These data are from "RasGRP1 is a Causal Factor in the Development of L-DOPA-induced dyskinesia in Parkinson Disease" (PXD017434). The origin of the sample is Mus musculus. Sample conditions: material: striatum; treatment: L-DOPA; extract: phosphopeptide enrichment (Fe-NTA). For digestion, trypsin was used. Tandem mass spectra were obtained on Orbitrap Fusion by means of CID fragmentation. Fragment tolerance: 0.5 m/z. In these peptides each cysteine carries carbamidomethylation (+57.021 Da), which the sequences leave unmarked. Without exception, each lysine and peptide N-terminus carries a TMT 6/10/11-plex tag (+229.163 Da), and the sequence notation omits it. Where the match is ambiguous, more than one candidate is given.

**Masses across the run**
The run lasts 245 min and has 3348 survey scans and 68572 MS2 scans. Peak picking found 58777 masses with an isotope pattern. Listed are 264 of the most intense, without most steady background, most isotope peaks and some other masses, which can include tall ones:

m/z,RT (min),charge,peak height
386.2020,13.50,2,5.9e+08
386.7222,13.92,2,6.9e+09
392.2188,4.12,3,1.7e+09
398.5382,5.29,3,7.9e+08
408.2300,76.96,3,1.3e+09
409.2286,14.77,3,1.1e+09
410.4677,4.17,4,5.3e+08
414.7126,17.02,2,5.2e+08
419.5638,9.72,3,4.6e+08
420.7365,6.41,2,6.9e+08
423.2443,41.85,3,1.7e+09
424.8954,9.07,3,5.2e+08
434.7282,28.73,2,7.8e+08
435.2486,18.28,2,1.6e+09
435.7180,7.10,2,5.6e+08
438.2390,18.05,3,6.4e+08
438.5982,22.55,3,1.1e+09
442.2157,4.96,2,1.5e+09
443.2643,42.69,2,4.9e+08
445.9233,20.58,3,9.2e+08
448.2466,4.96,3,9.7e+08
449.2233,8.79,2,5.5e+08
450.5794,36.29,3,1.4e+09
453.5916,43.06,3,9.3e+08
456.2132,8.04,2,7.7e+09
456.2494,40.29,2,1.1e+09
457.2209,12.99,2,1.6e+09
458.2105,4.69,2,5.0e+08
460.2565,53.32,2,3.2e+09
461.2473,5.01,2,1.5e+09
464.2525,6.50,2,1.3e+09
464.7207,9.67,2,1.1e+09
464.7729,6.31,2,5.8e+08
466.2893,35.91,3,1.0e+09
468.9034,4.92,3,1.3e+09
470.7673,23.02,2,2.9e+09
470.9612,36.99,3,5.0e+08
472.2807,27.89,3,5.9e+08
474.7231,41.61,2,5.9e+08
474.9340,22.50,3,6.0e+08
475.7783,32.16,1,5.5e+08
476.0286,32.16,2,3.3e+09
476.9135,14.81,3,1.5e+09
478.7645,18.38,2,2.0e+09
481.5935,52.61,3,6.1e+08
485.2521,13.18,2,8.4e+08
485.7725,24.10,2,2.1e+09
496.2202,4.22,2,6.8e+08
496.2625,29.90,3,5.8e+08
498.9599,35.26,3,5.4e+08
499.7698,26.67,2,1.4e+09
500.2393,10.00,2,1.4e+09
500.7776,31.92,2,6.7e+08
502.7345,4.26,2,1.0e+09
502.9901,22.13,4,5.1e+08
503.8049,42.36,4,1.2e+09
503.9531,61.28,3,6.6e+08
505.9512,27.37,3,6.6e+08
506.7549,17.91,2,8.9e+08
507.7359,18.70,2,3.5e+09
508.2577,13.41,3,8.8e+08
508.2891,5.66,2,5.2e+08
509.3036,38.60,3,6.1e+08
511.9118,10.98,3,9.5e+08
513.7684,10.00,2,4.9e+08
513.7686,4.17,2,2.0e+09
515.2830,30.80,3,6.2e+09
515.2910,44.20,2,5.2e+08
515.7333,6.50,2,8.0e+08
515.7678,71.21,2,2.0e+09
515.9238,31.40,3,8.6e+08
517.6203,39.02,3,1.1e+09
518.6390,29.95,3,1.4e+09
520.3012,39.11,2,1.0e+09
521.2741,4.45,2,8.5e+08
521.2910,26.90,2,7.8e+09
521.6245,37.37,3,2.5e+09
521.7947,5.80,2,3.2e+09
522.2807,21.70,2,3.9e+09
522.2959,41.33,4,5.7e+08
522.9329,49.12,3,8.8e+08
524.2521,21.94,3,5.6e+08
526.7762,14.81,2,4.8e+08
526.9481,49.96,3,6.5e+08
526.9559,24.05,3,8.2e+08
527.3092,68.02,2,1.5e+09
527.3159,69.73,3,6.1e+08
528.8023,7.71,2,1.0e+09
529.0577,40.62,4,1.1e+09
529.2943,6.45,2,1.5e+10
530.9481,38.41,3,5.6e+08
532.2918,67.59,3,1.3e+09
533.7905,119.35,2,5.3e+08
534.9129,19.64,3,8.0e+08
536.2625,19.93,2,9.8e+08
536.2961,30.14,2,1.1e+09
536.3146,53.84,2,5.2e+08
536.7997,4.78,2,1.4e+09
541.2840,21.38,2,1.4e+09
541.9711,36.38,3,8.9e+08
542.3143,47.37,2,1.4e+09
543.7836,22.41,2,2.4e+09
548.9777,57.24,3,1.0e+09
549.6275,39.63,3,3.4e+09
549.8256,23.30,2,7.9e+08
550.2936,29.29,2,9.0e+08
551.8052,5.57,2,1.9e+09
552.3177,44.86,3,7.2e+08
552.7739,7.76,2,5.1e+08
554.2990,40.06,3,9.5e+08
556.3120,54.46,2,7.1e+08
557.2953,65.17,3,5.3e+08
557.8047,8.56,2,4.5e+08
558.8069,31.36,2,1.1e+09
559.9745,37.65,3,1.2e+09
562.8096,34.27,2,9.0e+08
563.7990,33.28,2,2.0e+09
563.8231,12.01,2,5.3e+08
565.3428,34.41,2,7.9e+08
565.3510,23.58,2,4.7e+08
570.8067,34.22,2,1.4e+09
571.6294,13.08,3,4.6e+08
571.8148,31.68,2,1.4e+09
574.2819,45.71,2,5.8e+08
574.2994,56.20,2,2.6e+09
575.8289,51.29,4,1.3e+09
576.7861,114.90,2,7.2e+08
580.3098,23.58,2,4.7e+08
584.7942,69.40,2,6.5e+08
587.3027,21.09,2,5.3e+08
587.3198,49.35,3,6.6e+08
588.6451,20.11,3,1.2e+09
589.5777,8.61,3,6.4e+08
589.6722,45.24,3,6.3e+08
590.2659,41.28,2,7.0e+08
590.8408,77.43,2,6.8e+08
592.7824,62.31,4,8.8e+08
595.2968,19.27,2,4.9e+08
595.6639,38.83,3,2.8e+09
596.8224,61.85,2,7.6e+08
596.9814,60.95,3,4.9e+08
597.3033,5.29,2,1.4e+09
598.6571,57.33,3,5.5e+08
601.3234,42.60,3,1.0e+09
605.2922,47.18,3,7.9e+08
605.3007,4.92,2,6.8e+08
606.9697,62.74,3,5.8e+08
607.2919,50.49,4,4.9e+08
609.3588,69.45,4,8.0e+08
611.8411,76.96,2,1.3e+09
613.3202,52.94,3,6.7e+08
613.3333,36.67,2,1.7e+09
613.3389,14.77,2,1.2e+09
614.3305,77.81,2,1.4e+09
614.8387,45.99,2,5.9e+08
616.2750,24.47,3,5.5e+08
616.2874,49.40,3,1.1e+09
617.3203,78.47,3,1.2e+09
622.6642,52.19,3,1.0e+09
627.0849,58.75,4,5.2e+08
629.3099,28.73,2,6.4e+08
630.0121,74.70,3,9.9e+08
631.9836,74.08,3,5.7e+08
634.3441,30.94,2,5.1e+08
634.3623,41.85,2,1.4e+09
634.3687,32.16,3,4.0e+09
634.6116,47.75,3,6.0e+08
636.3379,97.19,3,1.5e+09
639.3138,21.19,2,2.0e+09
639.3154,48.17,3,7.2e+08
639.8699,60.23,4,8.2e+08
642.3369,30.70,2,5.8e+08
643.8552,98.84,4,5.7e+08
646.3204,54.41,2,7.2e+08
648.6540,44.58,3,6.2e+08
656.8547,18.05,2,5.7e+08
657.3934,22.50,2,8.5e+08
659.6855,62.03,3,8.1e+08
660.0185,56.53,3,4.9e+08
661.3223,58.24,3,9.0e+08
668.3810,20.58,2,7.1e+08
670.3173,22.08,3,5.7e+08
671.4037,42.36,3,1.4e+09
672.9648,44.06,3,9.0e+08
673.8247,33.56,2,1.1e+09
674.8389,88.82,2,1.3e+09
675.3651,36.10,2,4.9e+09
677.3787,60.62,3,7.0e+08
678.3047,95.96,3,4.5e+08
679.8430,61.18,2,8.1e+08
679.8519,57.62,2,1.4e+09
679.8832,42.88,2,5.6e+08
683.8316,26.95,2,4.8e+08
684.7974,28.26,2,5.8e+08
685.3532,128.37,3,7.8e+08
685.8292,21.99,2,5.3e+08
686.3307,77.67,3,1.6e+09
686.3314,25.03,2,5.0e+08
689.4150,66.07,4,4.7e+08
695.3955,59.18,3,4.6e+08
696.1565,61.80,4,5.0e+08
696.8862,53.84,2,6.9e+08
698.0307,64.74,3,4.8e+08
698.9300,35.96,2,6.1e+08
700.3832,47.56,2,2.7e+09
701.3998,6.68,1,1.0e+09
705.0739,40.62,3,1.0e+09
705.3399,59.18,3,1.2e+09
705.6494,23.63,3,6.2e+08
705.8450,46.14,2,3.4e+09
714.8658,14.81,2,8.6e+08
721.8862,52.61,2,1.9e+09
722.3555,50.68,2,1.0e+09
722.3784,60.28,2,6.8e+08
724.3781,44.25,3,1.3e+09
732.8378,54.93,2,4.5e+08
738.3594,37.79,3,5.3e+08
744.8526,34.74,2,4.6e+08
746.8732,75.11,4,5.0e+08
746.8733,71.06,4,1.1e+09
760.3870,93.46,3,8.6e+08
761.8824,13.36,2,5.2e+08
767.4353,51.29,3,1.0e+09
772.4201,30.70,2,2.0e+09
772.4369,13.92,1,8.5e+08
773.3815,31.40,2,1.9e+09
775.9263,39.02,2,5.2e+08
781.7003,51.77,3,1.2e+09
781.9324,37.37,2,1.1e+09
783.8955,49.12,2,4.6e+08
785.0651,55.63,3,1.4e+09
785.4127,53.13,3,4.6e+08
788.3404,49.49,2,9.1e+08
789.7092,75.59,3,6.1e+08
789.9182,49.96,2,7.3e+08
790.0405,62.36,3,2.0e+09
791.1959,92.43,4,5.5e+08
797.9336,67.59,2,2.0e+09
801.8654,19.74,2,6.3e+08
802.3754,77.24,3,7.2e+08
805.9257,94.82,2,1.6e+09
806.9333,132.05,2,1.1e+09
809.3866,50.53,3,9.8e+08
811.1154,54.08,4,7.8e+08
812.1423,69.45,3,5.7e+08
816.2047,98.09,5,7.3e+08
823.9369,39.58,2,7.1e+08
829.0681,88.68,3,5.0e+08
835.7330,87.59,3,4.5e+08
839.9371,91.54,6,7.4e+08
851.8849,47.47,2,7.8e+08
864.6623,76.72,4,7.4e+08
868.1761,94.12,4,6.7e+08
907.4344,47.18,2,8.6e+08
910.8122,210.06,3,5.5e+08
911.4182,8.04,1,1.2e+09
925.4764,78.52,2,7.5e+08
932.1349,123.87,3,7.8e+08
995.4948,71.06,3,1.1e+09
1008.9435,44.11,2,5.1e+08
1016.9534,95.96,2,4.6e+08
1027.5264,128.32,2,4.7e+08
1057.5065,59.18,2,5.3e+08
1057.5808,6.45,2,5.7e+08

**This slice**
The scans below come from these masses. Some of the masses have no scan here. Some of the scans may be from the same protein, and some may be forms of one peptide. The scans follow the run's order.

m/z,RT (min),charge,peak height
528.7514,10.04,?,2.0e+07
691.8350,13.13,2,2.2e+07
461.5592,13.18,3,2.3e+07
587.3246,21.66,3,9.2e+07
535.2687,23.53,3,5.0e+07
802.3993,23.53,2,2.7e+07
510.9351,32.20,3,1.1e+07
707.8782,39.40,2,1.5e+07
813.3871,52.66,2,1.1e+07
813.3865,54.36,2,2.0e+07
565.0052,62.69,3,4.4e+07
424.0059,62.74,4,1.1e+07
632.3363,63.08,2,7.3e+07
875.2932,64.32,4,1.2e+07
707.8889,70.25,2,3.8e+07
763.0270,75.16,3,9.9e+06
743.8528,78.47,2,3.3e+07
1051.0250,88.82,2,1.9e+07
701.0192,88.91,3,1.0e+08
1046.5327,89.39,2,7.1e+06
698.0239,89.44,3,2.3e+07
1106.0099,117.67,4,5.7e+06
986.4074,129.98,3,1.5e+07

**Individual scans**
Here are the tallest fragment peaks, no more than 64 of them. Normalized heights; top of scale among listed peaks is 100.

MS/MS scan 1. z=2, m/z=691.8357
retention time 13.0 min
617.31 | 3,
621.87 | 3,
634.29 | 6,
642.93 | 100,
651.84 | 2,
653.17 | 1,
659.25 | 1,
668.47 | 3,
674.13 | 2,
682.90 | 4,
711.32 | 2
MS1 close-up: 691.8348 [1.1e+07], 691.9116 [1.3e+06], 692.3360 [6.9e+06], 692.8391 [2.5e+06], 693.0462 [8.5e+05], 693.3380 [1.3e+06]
Matched peaks: 642.93 precursor-98(2+), 682.90 precursor-18(2+), 668.47 b4-98, 617.31 y5
Assignment: RVNS(ph)PESER 60%

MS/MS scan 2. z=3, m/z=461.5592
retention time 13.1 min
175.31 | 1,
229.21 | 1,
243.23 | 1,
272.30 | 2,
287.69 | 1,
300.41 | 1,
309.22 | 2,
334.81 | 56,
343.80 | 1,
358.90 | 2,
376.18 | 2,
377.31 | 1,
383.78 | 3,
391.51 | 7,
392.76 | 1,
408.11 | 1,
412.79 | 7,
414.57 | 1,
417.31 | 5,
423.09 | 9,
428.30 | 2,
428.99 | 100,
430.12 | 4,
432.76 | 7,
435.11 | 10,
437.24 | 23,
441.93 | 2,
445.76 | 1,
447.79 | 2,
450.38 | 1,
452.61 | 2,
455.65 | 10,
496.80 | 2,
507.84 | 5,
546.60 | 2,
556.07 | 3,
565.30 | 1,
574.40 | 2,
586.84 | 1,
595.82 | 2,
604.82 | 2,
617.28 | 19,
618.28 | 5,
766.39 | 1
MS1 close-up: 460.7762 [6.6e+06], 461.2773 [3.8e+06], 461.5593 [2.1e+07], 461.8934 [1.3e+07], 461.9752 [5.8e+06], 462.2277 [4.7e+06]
Matched peaks: 428.99 precursor-98(3+), 334.81 b4-98(2+), 617.28 y5, 455.65 precursor-18(3+), 423.09 b5-18(2+), 618.28 y5+i, 556.07 b8-98(2+), 595.82 b8-18(2+), 496.80 b6(2+)
Assignment: RVNS(ph)PESER 99%

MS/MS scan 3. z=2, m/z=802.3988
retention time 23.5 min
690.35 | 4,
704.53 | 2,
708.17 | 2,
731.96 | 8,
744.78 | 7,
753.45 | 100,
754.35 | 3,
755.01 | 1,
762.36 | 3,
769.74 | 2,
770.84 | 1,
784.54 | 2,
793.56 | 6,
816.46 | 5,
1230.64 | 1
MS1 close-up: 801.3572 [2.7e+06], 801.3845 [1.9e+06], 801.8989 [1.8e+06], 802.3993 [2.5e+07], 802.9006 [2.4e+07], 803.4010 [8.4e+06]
Matched peaks: 753.45 precursor-98(2+), 793.56 precursor-18(2+), 816.46 b3-98, 690.35 y6, 1230.64 b7-98
Assignment: CKS(ph)PTSETR 90%

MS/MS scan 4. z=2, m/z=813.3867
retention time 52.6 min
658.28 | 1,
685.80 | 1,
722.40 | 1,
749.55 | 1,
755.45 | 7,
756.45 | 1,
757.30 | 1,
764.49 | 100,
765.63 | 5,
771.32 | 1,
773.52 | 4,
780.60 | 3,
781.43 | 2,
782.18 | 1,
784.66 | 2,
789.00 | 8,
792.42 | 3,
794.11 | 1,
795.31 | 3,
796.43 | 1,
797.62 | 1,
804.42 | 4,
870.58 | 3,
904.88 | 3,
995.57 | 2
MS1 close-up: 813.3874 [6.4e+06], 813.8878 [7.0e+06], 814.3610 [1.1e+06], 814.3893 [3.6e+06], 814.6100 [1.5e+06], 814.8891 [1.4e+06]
Matched peaks: 764.49 precursor-98(2+), 804.42 precursor-18(2+), 870.58 y7
Assignment: GGSS(ph)ASLHNSLMR 20%; else GGS(ph)SASLHNSLMR 20%; else GGSSAS(ph)LHNSLMR 20%

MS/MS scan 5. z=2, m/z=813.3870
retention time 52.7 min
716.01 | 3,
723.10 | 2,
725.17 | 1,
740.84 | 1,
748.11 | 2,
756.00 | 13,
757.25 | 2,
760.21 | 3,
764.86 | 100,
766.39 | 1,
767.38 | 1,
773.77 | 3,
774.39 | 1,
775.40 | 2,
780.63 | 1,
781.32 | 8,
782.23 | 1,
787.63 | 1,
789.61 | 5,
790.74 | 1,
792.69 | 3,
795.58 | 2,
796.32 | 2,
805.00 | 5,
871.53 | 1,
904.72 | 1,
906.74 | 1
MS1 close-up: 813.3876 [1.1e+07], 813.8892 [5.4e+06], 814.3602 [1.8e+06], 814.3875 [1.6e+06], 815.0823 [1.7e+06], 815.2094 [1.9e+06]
Matched peaks: 764.86 precursor-98(2+), 789.61 b7, 790.74 b7+i
Assignment: GGSSASLHNS(ph)LMR 15%; else GGSS(ph)ASLHNSLMR 15%; else GGS(ph)SASLHNSLMR 15%; else GGSSAS(ph)LHNSLMR 15%

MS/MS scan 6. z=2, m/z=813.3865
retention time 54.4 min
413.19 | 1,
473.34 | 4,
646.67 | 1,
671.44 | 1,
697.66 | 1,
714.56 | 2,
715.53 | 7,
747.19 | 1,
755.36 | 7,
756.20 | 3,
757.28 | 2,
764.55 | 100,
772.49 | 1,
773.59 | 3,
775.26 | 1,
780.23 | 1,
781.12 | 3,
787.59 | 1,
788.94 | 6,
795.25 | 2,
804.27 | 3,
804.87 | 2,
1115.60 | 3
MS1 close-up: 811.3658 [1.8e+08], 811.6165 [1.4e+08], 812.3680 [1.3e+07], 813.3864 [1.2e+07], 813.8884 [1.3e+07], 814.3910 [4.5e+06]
Matched peaks: 764.55 precursor-98(2+), 1115.60 y10, 804.27 precursor-18(2+), 413.19 b3-98
Assignment: GGS(ph)SASLHNSLMR 80%

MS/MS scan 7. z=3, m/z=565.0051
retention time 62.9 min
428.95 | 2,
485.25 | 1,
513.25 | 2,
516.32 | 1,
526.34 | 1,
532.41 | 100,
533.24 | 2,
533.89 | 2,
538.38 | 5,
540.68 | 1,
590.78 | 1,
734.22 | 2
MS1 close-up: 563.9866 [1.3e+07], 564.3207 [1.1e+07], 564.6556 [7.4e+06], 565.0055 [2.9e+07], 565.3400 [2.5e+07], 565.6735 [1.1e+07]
Matched peaks: 532.41 precursor-98(3+)
Assignment: EKAS(ph)ILHK 90%

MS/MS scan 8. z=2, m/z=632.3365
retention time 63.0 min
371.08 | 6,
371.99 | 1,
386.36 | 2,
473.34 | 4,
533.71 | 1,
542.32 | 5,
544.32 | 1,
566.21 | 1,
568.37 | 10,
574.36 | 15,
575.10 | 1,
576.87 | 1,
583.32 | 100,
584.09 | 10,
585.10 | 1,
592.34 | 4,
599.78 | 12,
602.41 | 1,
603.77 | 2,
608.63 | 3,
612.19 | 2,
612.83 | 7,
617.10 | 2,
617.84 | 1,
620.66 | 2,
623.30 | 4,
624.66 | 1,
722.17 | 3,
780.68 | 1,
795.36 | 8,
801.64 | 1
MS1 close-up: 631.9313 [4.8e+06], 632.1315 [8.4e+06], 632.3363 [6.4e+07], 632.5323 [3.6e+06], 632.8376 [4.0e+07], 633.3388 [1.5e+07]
Matched peaks: 583.32 precursor-98(2+), 795.36 b7-98, 371.08 y3, 542.32 b4, 623.30 precursor-18(2+), 722.17 y6, 371.99 y3+i
Assignment: GVGVPSS(ph)PVR 75%; else GVGVPS(ph)SPVR 15%

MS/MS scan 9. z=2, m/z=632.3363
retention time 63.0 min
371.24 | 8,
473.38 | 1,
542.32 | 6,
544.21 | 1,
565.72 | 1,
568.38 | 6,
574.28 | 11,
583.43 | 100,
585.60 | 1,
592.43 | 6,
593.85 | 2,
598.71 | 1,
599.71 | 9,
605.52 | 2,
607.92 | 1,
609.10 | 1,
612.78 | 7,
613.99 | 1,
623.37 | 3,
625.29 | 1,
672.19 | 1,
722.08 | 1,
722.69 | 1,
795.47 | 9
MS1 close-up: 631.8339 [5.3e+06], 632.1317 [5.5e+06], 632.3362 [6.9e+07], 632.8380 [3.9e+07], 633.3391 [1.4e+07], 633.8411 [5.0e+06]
Matched peaks: 583.43 precursor-98(2+), 795.47 b7-98, 371.24 y3, 542.32 b4, 623.37 precursor-18(2+)
Assignment: GVGVPSS(ph)PVR 75%; else GVGVPS(ph)SPVR 15%

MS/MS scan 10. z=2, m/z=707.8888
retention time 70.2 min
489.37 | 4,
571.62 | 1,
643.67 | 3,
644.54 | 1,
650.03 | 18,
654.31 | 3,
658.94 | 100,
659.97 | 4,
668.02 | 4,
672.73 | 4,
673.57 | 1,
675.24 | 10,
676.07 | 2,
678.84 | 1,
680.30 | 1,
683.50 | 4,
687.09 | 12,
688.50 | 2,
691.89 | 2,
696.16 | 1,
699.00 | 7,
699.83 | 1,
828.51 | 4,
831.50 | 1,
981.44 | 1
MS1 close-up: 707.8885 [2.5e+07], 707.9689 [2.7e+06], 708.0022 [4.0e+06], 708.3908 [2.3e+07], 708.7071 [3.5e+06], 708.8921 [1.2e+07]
Matched peaks: no assignments
Assignment: unknown

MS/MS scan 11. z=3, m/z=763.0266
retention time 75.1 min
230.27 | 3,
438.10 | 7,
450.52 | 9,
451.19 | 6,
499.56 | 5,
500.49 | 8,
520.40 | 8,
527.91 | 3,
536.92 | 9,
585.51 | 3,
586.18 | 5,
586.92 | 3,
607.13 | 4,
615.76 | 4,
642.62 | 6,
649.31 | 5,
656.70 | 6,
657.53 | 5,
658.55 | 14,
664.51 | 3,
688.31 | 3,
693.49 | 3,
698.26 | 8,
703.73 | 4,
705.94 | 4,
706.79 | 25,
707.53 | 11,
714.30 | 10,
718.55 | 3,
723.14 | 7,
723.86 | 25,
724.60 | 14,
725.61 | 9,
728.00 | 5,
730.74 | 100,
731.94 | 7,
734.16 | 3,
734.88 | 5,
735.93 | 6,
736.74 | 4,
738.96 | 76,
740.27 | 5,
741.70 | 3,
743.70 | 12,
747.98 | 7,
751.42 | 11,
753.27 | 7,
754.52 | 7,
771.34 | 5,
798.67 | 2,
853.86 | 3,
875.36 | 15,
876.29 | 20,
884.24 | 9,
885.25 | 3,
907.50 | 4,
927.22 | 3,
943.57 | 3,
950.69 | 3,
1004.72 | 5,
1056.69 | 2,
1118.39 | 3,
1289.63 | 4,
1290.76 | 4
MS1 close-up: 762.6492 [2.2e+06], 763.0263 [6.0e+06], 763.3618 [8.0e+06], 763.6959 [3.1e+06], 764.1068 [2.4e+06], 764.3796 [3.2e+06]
Matched peaks: 730.74 precursor-98(3+), 706.79 b11(2+) or b12-98(2+), 875.36 y6, 714.30 b5-98, 536.92 b9-98(2+), 884.24 b14(2+), 698.26 b11-17(2+) or b11-18(2+), 520.40 y3, 649.31 y4, 907.50 b16-98(2+), 1289.63 y10, 1290.76 y10+i
Assignment: GRAS(ph)MADGDLEPEEGSK 99%

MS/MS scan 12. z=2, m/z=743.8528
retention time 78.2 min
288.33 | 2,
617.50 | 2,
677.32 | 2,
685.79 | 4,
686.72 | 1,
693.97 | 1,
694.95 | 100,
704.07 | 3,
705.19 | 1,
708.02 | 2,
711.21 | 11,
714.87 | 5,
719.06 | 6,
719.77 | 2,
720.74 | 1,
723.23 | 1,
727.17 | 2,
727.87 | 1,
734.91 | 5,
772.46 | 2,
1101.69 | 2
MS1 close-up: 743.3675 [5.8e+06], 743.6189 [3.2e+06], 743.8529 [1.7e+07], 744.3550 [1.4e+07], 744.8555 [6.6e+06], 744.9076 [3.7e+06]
Matched peaks: 694.95 precursor-98(2+), 734.91 precursor-18(2+), 617.50 y5, 772.46 b5-98, 288.33 y2, 1101.69 b8-98
Assignment: EQS(ph)ESLSELR 65%; else EQSES(ph)LSELR 20%

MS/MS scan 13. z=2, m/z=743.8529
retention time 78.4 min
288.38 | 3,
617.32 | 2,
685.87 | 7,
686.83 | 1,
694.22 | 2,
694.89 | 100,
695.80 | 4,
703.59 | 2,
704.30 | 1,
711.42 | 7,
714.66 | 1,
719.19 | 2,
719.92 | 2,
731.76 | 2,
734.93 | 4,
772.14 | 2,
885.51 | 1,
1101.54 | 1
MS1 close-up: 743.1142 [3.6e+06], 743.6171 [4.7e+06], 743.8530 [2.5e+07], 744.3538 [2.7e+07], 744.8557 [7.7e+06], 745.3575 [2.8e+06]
Matched peaks: 694.89 precursor-98(2+), 734.93 precursor-18(2+), 288.38 y2, 617.32 y5, 703.59 b4, 1101.54 b8-98, 885.51 b6-98
Assignment: EQSES(ph)LSELR 45%; else EQS(ph)ESLSELR 40%

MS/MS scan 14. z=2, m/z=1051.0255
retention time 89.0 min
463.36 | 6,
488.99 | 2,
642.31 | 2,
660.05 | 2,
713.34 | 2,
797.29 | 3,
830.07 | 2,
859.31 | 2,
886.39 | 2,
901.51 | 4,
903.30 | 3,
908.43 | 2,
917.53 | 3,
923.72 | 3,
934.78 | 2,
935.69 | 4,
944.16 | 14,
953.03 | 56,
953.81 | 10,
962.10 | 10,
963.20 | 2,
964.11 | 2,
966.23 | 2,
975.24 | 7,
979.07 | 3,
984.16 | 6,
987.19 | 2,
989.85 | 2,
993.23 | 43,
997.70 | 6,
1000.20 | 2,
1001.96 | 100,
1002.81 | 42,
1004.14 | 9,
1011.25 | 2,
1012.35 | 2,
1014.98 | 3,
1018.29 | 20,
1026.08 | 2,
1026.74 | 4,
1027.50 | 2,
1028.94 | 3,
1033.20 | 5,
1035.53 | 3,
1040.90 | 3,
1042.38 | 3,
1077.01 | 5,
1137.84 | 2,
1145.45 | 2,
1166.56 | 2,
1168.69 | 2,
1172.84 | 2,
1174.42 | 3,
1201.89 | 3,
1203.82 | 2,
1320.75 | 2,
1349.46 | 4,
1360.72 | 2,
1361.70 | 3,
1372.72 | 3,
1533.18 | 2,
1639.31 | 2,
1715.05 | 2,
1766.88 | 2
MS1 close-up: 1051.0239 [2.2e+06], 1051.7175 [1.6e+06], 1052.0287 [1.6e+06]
Matched peaks: 1001.96 precursor-98(2+), 463.36 y2, 935.69 y4, 917.53 y4-18, 713.34 b9-98(2+), 1166.56 b8
Assignment: S(ph)S(ph)SISSIDKDSK 10%; else S(ph)SSISS(ph)IDKDSK 10%; else S(ph)SS(ph)ISSIDKDSK 10%; else S(ph)SSIS(ph)SIDKDSK 10%

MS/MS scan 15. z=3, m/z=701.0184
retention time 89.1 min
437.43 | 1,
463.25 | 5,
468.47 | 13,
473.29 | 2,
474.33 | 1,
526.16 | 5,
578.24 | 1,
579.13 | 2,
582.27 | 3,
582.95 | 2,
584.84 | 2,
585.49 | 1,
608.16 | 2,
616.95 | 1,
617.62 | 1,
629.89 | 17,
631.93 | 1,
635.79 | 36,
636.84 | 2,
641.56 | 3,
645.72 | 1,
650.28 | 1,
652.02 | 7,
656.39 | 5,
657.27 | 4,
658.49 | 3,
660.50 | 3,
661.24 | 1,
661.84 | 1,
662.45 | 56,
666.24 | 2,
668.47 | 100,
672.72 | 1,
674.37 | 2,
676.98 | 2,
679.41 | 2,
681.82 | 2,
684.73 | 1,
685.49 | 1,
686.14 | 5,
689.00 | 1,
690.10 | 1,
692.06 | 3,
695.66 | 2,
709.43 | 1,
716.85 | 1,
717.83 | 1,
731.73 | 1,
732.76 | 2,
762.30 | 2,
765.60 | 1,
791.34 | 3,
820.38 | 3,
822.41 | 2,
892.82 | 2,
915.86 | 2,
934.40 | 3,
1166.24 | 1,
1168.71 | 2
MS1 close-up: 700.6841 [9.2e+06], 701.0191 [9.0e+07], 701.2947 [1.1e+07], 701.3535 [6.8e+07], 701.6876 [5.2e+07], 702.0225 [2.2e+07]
Matched peaks: 668.47 precursor-98(3+), 468.47 y4(2+), 463.25 y2, 582.27 y6(2+), 660.50 y8-98(2+), 473.29 b3-98
Assignment: SS(ph)SISS(ph)IDKDSK 30%; else SSS(ph)ISS(ph)IDKDSK 30%; else S(ph)SSISS(ph)IDKDSK 15%; else SS(ph)SIS(ph)SIDKDSK 10%

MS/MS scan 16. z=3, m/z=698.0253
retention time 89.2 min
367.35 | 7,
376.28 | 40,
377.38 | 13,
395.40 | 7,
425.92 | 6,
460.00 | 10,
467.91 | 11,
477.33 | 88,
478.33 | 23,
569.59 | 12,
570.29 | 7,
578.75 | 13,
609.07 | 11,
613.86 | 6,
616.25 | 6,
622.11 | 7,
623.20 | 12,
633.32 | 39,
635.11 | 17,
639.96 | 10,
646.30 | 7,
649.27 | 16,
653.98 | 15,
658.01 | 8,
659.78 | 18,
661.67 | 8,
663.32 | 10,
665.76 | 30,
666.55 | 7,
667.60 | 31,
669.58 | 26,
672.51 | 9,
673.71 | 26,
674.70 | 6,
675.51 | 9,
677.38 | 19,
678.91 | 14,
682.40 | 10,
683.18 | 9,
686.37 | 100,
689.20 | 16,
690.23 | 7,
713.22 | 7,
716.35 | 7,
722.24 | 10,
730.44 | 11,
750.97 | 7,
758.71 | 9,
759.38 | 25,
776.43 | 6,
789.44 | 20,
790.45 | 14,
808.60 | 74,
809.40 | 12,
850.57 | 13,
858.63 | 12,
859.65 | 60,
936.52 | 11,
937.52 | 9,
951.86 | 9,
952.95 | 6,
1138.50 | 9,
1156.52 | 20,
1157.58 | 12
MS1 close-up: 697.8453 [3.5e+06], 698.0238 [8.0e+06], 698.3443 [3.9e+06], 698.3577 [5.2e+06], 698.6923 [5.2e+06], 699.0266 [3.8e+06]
Matched peaks: 477.33 y2, 808.60 b14(2+), 376.28 y1, 633.32 y4, 478.33 y2+i, 1156.52 b9, 377.38 y1+i, 578.75 b9(2+), 1157.58 b9+i, 730.44 b12(2+), 936.52 y7, 1138.50 b9-18
Assignment: SLS(ph)GSTNTVSSEGVTK 25%; else SLSGST(ph)NTVSSEGVTK 25%; else S(ph)LSGSTNTVSSEGVTK 15%; else SLSGSTNT(ph)VSSEGVTK 10%

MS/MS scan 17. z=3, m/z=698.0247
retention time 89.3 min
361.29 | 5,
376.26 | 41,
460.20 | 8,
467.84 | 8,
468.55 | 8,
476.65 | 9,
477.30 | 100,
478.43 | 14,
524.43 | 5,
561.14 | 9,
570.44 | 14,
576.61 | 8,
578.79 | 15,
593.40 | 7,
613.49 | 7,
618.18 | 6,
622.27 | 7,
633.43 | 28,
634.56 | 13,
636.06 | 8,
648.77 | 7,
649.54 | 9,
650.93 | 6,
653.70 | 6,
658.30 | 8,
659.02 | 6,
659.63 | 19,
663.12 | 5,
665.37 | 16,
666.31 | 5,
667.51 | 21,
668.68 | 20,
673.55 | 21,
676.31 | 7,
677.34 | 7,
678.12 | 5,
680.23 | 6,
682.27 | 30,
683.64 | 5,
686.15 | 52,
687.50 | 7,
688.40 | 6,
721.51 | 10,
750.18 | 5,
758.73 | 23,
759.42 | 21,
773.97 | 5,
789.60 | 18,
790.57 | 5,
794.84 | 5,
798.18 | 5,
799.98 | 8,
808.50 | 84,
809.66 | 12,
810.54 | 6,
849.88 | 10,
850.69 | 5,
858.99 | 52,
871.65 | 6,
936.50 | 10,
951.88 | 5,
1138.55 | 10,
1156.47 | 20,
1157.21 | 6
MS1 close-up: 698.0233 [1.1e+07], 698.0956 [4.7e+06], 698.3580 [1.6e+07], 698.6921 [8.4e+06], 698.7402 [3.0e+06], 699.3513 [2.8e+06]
Matched peaks: 477.30 y2, 808.50 b14(2+), 858.99 b15(2+), 376.26 y1, 633.43 y4, 758.73 b13(2+), 667.51 y11-18(2+), 1156.47 b9, 665.37 precursor-98(3+), 578.79 b9(2+), 478.43 y2+i, 634.56 y4+i, 721.51 b12-18(2+), 936.50 y7, 1138.55 b9-18, 849.88 b15-18(2+), 676.31 y11(2+), 622.27 b10(2+)
Assignment: SLS(ph)GSTNTVSSEGVTK 40%; else S(ph)LSGSTNTVSSEGVTK 25%; else SLSGS(ph)TNTVSSEGVTK 15%; else SLSGST(ph)NTVSSEGVTK 5%

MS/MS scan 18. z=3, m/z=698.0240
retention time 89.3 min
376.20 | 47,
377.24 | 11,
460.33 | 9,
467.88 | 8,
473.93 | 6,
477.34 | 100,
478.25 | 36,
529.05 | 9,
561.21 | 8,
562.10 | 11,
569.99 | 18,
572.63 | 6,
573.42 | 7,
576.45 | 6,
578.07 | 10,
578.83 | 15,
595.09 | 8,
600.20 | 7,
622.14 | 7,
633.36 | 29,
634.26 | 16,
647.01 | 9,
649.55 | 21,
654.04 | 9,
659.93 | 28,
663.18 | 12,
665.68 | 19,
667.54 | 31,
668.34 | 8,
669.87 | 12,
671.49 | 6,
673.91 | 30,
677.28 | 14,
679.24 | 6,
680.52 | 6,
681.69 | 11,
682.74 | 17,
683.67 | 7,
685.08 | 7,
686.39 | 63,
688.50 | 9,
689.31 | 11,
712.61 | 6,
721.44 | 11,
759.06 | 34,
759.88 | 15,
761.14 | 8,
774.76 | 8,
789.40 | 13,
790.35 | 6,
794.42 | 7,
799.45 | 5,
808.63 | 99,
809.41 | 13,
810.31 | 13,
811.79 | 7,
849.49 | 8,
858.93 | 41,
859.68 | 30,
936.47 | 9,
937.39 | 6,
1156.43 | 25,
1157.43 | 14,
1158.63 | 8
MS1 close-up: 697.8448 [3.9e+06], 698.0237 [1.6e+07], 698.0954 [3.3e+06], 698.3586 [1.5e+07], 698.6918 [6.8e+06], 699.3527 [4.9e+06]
Matched peaks: 477.34 y2, 808.63 b14(2+), 376.20 y1, 858.93 b15(2+), 478.25 y2+i, 759.06 b13(2+), 667.54 y11-18(2+), 633.36 y4, 1156.43 b9, 578.83 b9(2+), 1157.43 b9+i, 377.24 y1+i, 721.44 b12-18(2+), 936.47 y7, 849.49 y6, 573.42 b10-98(2+), 622.14 b10(2+), 937.39 y7+i, 576.45 y3, 799.45 b14-18(2+)
Assignment: SLSGS(ph)TNTVSSEGVTK 30%; else SLSGST(ph)NTVSSEGVTK 25%; else SLS(ph)GSTNTVSSEGVTK 20%; else S(ph)LSGSTNTVSSEGVTK 15%

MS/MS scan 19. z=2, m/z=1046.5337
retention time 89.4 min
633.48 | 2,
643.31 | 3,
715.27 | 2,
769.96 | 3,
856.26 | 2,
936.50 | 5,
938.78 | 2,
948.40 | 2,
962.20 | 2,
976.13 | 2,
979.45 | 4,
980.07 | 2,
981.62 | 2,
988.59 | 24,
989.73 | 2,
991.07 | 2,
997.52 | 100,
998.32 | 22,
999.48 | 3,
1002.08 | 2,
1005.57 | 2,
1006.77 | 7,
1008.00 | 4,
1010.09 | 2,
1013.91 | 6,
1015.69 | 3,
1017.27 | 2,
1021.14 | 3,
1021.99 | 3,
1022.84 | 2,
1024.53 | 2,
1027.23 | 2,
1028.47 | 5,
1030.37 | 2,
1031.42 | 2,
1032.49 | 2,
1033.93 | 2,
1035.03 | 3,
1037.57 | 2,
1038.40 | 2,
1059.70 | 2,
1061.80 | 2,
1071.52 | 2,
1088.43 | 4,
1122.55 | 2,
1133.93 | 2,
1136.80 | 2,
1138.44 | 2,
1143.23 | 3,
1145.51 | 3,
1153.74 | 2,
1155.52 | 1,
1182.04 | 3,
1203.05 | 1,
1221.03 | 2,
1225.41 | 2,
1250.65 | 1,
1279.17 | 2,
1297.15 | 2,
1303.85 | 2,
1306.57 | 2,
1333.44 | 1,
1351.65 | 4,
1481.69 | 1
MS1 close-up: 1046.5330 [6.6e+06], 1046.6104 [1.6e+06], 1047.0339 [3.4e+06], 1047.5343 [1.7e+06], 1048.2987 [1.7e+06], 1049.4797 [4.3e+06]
Matched peaks: 997.52 precursor-98(2+), 936.50 y7, 1351.65 y11, 643.31 b5-98, 1145.51 b10-98, 633.48 y4
Assignment: SLSGS(ph)TNTVSSEGVTK 30%; else S(ph)LSGSTNTVSSEGVTK 25%; else SLS(ph)GSTNTVSSEGVTK 25%

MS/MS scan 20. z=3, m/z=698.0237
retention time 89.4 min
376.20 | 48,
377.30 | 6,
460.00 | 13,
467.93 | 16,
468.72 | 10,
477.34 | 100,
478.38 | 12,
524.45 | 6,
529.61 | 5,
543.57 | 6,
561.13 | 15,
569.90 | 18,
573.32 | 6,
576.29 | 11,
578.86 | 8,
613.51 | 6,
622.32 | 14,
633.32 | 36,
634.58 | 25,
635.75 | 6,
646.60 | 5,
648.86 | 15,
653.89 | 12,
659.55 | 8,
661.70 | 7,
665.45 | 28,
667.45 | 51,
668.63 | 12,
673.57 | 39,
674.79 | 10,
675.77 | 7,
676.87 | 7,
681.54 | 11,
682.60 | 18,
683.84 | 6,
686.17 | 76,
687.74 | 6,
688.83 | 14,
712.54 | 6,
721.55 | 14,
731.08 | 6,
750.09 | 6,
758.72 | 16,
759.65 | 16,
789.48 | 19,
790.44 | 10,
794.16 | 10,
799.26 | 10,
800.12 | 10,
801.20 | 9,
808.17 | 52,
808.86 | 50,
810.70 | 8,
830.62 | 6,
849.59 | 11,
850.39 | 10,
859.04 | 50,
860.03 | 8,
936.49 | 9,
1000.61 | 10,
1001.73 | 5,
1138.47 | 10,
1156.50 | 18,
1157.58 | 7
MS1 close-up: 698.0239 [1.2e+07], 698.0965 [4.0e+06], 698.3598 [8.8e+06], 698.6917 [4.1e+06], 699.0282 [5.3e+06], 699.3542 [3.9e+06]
Matched peaks: 477.34 y2, 808.17 b14(2+), 667.45 y11-18(2+), 859.04 b15(2+), 376.20 y1, 633.32 y4, 665.45 precursor-98(3+), 1156.50 b9, 569.90 b9-18(2+), 758.72 b13(2+), 622.32 b10(2+), 721.55 b12-18(2+), 478.38 y2+i, 576.29 y3, 681.54 b12-98(2+), 849.59 y6, 1138.47 b9-18, 936.49 y7, 578.86 b9(2+), 1157.58 b9+i, 573.32 b10-98(2+), 377.30 y1+i
Assignment: SLS(ph)GSTNTVSSEGVTK 30%; else SLSGST(ph)NTVSSEGVTK 25%; else SLSGS(ph)TNTVSSEGVTK 20%; else S(ph)LSGSTNTVSSEGVTK 10%

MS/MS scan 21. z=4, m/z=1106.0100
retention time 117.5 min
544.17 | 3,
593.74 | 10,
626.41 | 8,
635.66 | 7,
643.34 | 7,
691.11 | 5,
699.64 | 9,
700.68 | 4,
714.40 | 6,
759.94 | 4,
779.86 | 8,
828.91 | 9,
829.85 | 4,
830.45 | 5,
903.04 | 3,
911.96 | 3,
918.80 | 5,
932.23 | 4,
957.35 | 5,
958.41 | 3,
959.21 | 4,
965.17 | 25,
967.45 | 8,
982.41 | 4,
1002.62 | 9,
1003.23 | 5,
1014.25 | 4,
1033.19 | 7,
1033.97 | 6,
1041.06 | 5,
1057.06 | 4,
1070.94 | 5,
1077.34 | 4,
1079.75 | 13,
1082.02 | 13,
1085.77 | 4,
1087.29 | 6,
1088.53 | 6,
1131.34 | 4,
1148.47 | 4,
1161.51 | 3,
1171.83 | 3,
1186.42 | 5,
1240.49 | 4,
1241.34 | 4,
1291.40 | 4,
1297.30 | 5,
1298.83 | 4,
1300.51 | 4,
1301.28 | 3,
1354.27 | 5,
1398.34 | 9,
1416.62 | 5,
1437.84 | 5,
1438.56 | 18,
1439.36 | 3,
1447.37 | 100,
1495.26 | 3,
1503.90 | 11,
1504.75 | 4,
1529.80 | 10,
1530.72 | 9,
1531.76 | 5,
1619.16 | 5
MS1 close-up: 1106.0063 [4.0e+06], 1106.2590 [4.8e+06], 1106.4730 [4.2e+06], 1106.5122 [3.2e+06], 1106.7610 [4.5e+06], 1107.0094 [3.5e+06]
Matched peaks: 965.17 y21(3+), 1529.80 b12, 593.74 b9(2+), 1398.34 y20(2+), 1002.62 y22(3+), 1530.72 b12+i, 828.91 y10(2+), 626.41 b4-17, 643.34 b4, 714.40 b5, 1416.62 b11, 957.35 b7, 958.41 b7+i, 544.17 b3
Assignment: QADVADQQTTELPAENGETENQS(ph)PAS(ph)EEEKEAK 85%; else QADVADQQTTELPAENGET(ph)ENQS(ph)PASEEEKEAK 5%

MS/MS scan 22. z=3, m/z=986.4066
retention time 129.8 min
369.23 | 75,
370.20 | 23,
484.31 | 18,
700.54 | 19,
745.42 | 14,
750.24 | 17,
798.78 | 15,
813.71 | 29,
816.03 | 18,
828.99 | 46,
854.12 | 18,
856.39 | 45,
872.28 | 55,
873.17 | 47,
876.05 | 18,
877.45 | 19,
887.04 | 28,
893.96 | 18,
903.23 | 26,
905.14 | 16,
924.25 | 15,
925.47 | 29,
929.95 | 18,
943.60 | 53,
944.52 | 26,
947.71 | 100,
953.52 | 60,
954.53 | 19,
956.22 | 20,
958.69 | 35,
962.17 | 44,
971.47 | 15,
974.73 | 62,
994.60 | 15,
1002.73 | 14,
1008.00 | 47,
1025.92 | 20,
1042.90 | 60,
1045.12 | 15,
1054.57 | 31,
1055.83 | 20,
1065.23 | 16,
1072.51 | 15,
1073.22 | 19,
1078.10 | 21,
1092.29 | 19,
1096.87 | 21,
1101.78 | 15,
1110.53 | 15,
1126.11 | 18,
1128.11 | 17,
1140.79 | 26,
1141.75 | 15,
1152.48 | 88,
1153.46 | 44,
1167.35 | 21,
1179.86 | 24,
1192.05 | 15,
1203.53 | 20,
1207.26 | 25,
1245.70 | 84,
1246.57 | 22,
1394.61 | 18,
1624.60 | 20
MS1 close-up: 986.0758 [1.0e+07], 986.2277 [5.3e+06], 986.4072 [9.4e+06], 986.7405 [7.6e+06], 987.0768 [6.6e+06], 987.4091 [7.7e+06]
Matched peaks: 1152.48 b8, 1245.70 b21-98(2+), 369.23 y3, 953.52 precursor-98(3+), 1042.90 b16(2+), 872.28 y8, 856.39 b6, 1153.46 b8+i, 958.69 b15-98(2+) or y17-18(2+), 1054.57 b8-98, 925.47 b7-98 or y9-18, 903.23 y16(2+), 1179.86 b19(2+), 370.20 y3+i, 1203.53 y11, 1624.60 b12, 877.45 b13(2+), 700.54 y6, 484.31 y4, 893.96 b14-98(2+) or y16-18(2+), 1072.51 y10
Assignment: AGEQQLS(ph)EPEDMEMEAGDTDDPPR as its M+1 isotope 90%

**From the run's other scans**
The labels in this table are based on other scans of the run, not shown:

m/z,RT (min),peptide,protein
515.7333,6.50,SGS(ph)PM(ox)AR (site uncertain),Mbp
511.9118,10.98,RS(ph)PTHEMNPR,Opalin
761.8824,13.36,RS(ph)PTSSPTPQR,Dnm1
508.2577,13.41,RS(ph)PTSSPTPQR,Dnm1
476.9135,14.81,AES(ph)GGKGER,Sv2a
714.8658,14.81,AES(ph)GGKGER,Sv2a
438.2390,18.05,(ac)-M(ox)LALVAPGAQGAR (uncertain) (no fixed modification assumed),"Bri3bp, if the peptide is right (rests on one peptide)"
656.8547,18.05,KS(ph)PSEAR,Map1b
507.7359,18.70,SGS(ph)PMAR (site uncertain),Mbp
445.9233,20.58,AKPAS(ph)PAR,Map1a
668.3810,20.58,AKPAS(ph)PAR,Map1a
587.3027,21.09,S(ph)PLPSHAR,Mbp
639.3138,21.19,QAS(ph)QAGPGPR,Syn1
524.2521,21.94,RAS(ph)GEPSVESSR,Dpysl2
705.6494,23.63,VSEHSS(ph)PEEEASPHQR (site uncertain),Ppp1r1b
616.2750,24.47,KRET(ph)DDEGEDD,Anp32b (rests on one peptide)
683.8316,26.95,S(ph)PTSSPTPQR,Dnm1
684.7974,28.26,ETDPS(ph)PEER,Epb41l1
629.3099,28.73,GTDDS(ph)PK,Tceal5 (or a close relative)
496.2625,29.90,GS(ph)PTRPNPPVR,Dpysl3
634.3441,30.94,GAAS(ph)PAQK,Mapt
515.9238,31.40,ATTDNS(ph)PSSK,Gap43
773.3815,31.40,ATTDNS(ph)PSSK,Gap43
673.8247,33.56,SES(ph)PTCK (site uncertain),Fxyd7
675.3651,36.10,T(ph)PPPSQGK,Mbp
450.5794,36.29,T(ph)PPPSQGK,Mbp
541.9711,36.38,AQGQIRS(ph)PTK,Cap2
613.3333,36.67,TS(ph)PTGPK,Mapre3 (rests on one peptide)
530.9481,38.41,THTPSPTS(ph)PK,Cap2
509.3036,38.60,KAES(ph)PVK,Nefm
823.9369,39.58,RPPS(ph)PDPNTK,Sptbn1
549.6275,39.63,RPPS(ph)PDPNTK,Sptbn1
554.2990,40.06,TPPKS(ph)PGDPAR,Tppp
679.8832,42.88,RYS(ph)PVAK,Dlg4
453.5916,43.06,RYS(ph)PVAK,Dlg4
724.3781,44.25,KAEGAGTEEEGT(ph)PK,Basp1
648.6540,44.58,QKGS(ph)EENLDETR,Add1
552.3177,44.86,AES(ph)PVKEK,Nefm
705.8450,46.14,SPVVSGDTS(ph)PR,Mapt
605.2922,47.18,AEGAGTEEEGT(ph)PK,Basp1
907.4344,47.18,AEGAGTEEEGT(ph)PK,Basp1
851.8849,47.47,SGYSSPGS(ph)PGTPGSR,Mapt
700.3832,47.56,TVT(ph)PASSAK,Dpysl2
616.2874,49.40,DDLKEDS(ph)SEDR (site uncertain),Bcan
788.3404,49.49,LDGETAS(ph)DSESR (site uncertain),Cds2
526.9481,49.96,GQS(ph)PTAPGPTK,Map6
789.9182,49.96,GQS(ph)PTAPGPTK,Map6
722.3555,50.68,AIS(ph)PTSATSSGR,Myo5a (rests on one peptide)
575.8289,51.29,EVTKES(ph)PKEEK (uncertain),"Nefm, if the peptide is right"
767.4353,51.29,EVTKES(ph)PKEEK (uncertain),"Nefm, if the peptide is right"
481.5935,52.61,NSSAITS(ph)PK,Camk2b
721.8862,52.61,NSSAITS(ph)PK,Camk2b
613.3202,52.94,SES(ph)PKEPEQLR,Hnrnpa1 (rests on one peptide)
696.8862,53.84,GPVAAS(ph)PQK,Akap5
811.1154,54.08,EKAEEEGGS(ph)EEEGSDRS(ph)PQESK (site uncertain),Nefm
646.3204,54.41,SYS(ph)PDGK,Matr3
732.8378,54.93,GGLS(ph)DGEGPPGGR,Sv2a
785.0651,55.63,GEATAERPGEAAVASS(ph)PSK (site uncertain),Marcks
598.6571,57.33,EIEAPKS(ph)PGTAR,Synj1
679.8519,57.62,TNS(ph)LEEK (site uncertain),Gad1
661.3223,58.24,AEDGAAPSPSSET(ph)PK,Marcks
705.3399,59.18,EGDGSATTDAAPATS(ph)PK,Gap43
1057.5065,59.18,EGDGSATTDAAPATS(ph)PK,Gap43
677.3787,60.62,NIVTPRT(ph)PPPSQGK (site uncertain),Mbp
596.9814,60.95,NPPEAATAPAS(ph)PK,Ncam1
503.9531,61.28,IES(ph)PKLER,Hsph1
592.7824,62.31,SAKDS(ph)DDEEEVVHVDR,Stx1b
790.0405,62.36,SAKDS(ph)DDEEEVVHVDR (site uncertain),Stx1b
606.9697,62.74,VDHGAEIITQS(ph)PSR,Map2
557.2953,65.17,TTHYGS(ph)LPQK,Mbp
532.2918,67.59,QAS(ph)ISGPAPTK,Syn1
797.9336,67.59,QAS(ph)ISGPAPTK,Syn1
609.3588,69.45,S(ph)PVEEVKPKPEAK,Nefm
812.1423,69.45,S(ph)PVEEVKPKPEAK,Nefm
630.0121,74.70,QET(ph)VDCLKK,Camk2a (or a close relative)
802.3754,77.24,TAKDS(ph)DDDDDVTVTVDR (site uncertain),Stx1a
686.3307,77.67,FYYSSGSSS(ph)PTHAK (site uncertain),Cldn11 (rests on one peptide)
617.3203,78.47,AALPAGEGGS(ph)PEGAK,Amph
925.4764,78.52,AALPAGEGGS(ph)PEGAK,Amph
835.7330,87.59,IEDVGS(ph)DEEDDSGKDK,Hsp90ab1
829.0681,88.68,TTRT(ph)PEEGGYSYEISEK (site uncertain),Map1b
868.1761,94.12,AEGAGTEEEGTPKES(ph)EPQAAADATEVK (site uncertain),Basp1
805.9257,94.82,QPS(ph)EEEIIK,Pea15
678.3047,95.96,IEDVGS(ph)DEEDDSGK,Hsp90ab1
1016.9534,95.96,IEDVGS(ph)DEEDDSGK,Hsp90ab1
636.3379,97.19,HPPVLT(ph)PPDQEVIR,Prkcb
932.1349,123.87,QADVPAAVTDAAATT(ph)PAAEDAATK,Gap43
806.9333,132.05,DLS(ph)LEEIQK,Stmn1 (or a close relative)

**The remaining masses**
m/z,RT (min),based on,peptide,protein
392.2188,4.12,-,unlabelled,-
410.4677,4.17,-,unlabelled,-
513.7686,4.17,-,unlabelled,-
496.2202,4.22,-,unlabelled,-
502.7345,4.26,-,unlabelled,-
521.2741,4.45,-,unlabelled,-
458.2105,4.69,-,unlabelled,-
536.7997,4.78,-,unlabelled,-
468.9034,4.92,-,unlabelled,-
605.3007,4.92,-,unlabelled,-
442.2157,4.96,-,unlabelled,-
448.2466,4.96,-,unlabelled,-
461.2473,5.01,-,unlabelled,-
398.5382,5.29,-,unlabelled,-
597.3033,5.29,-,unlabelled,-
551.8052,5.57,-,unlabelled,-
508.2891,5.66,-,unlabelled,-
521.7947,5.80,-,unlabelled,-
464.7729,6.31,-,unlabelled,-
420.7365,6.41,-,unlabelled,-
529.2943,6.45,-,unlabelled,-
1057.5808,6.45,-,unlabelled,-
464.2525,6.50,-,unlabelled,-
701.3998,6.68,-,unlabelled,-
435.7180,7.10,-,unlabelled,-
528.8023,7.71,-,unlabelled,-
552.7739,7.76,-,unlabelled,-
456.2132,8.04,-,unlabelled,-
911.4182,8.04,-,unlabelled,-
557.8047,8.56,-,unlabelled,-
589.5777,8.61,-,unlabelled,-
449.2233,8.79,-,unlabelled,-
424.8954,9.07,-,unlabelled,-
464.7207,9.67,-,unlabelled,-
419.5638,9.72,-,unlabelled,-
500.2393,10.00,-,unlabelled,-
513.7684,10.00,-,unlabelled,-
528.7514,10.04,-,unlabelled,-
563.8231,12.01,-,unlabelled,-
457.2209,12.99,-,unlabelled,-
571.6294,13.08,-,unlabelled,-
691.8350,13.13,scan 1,RVNS(ph)PESER (uncertain),"Ttbk1, if the peptide is right"
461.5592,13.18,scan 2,RVNS(ph)PESER,Ttbk1
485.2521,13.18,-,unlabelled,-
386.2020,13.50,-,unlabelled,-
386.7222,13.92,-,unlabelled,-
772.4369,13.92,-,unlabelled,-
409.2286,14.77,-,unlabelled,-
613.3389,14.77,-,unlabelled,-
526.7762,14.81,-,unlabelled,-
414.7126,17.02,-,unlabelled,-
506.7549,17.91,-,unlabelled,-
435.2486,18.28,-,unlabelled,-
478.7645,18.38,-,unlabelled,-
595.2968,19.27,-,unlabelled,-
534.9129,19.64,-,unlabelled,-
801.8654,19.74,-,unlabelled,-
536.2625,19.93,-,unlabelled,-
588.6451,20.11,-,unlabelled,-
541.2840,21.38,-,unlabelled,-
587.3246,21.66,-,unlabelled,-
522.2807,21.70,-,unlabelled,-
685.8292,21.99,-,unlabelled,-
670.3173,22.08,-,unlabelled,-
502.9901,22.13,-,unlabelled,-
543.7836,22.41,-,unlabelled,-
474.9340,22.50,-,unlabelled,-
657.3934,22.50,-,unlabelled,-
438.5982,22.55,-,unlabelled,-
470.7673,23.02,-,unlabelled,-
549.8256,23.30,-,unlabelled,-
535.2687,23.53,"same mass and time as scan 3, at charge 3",CKS(ph)PTSETR,a variant or close relative of Stxbp5l
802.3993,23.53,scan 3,CKS(ph)PTSETR,a variant or close relative of Stxbp5l
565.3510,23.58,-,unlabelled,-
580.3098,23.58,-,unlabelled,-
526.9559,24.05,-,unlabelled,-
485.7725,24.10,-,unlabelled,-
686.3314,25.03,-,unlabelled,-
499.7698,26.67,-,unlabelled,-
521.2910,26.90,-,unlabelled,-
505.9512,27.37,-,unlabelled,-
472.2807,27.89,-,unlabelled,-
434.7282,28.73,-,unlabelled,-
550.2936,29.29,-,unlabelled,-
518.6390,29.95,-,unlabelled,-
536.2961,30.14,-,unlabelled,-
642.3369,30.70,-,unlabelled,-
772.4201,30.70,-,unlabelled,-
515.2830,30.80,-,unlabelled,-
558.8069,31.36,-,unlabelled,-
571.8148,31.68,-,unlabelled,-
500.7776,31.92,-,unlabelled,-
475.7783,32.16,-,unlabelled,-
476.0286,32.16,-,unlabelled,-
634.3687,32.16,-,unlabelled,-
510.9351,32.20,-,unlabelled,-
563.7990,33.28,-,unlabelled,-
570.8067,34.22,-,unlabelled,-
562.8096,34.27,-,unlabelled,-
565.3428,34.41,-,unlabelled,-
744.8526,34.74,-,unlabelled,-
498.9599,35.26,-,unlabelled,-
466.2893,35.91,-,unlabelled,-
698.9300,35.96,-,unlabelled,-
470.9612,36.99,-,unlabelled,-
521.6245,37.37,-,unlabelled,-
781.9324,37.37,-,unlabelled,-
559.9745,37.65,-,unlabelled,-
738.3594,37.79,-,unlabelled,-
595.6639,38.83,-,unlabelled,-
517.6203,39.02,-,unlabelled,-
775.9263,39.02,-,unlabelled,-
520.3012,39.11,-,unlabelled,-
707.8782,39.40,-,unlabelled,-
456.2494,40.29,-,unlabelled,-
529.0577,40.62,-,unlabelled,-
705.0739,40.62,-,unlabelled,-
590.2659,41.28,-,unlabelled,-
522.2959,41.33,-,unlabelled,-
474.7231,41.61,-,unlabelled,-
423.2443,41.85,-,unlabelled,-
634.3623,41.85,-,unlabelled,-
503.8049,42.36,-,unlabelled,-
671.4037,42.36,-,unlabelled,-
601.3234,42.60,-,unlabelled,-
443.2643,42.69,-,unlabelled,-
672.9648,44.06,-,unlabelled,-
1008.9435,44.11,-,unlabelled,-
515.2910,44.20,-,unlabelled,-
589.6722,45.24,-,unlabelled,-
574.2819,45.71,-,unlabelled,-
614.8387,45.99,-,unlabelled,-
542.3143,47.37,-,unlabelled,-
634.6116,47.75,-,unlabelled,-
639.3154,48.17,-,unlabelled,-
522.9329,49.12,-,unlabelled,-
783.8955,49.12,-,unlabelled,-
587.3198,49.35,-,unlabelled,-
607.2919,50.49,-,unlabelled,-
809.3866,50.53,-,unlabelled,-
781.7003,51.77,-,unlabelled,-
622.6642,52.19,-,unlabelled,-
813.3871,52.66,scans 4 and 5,GGSS(ph)ASLHNSLMR (only a guess),"Slc24a2, if the peptide is right"
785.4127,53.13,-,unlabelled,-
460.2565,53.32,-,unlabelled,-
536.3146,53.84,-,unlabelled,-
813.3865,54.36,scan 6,GGS(ph)SASLHNSLMR (uncertain),"Slc24a2, if the peptide is right"
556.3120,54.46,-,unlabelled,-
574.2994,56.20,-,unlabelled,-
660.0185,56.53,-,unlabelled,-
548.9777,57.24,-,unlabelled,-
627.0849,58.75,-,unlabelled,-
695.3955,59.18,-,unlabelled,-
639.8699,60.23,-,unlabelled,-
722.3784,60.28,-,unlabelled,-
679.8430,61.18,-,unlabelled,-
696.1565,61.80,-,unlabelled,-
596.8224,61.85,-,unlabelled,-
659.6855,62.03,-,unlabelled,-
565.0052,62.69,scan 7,EKAS(ph)ILHK,Slc24a2
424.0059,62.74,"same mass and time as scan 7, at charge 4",EKAS(ph)ILHK,Slc24a2
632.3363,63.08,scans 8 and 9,GVGVPSS(ph)PVR (site uncertain),Ttbk1
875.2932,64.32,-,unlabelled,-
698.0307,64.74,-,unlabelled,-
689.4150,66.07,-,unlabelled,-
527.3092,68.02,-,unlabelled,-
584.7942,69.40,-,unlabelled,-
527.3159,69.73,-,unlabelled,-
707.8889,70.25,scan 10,unlabelled,-
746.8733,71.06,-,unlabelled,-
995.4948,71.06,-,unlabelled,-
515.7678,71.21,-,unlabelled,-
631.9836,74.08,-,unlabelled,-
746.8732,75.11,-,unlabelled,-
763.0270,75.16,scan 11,GRAS(ph)MADGDLEPEEGSK,Ttbk1
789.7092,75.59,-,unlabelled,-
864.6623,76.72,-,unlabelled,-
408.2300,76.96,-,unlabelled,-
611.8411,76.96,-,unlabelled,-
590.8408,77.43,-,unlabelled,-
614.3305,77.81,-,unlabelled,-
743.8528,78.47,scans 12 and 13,EQS(ph)ESLSELR (site uncertain),Mtcl3
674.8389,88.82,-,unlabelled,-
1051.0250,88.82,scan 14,S(ph)S(ph)SISSIDKDSK (only a guess),"Stxbp5l, if the peptide is right"
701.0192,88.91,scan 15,SS(ph)SISS(ph)IDKDSK (site uncertain),Stxbp5l
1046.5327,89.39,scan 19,SLSGS(ph)TNTVSSEGVTK (site uncertain),Stxbp5l
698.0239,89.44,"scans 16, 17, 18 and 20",SLS(ph)GSTNTVSSEGVTK (site uncertain),Stxbp5l
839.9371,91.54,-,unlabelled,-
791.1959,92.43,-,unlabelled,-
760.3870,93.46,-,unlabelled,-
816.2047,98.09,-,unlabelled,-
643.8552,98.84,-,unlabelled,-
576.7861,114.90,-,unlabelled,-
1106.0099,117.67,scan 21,QADVADQQTTELPAENGETENQS(ph)PAS(ph)EEEKEAK (site uncertain),Hmgn1
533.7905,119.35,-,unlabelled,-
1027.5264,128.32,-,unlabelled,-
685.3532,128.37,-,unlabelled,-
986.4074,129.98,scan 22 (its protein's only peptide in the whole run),AGEQQLS(ph)EPEDMEMEAGDTDDPPR as its M+1 isotope,Usp7 (rests on one peptide)
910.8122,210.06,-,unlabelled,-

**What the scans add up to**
- Scans 2, 8, 9 and 11: 3 peptides of Tau-tubulin kinase 1 (Ttbk1, Q6PCN3). These scans cover residues 427-436, 453-461 and 812-828 of its 1308 residues. Scan 1 may belong here too.
- Scans 3, 15, 17, 18, 19 and 20: 3 peptides of Syntaxin-binding protein 5-like (Stxbp5l, Q5DQR4) or of its close relatives. Scans 14 and 16 may belong here too.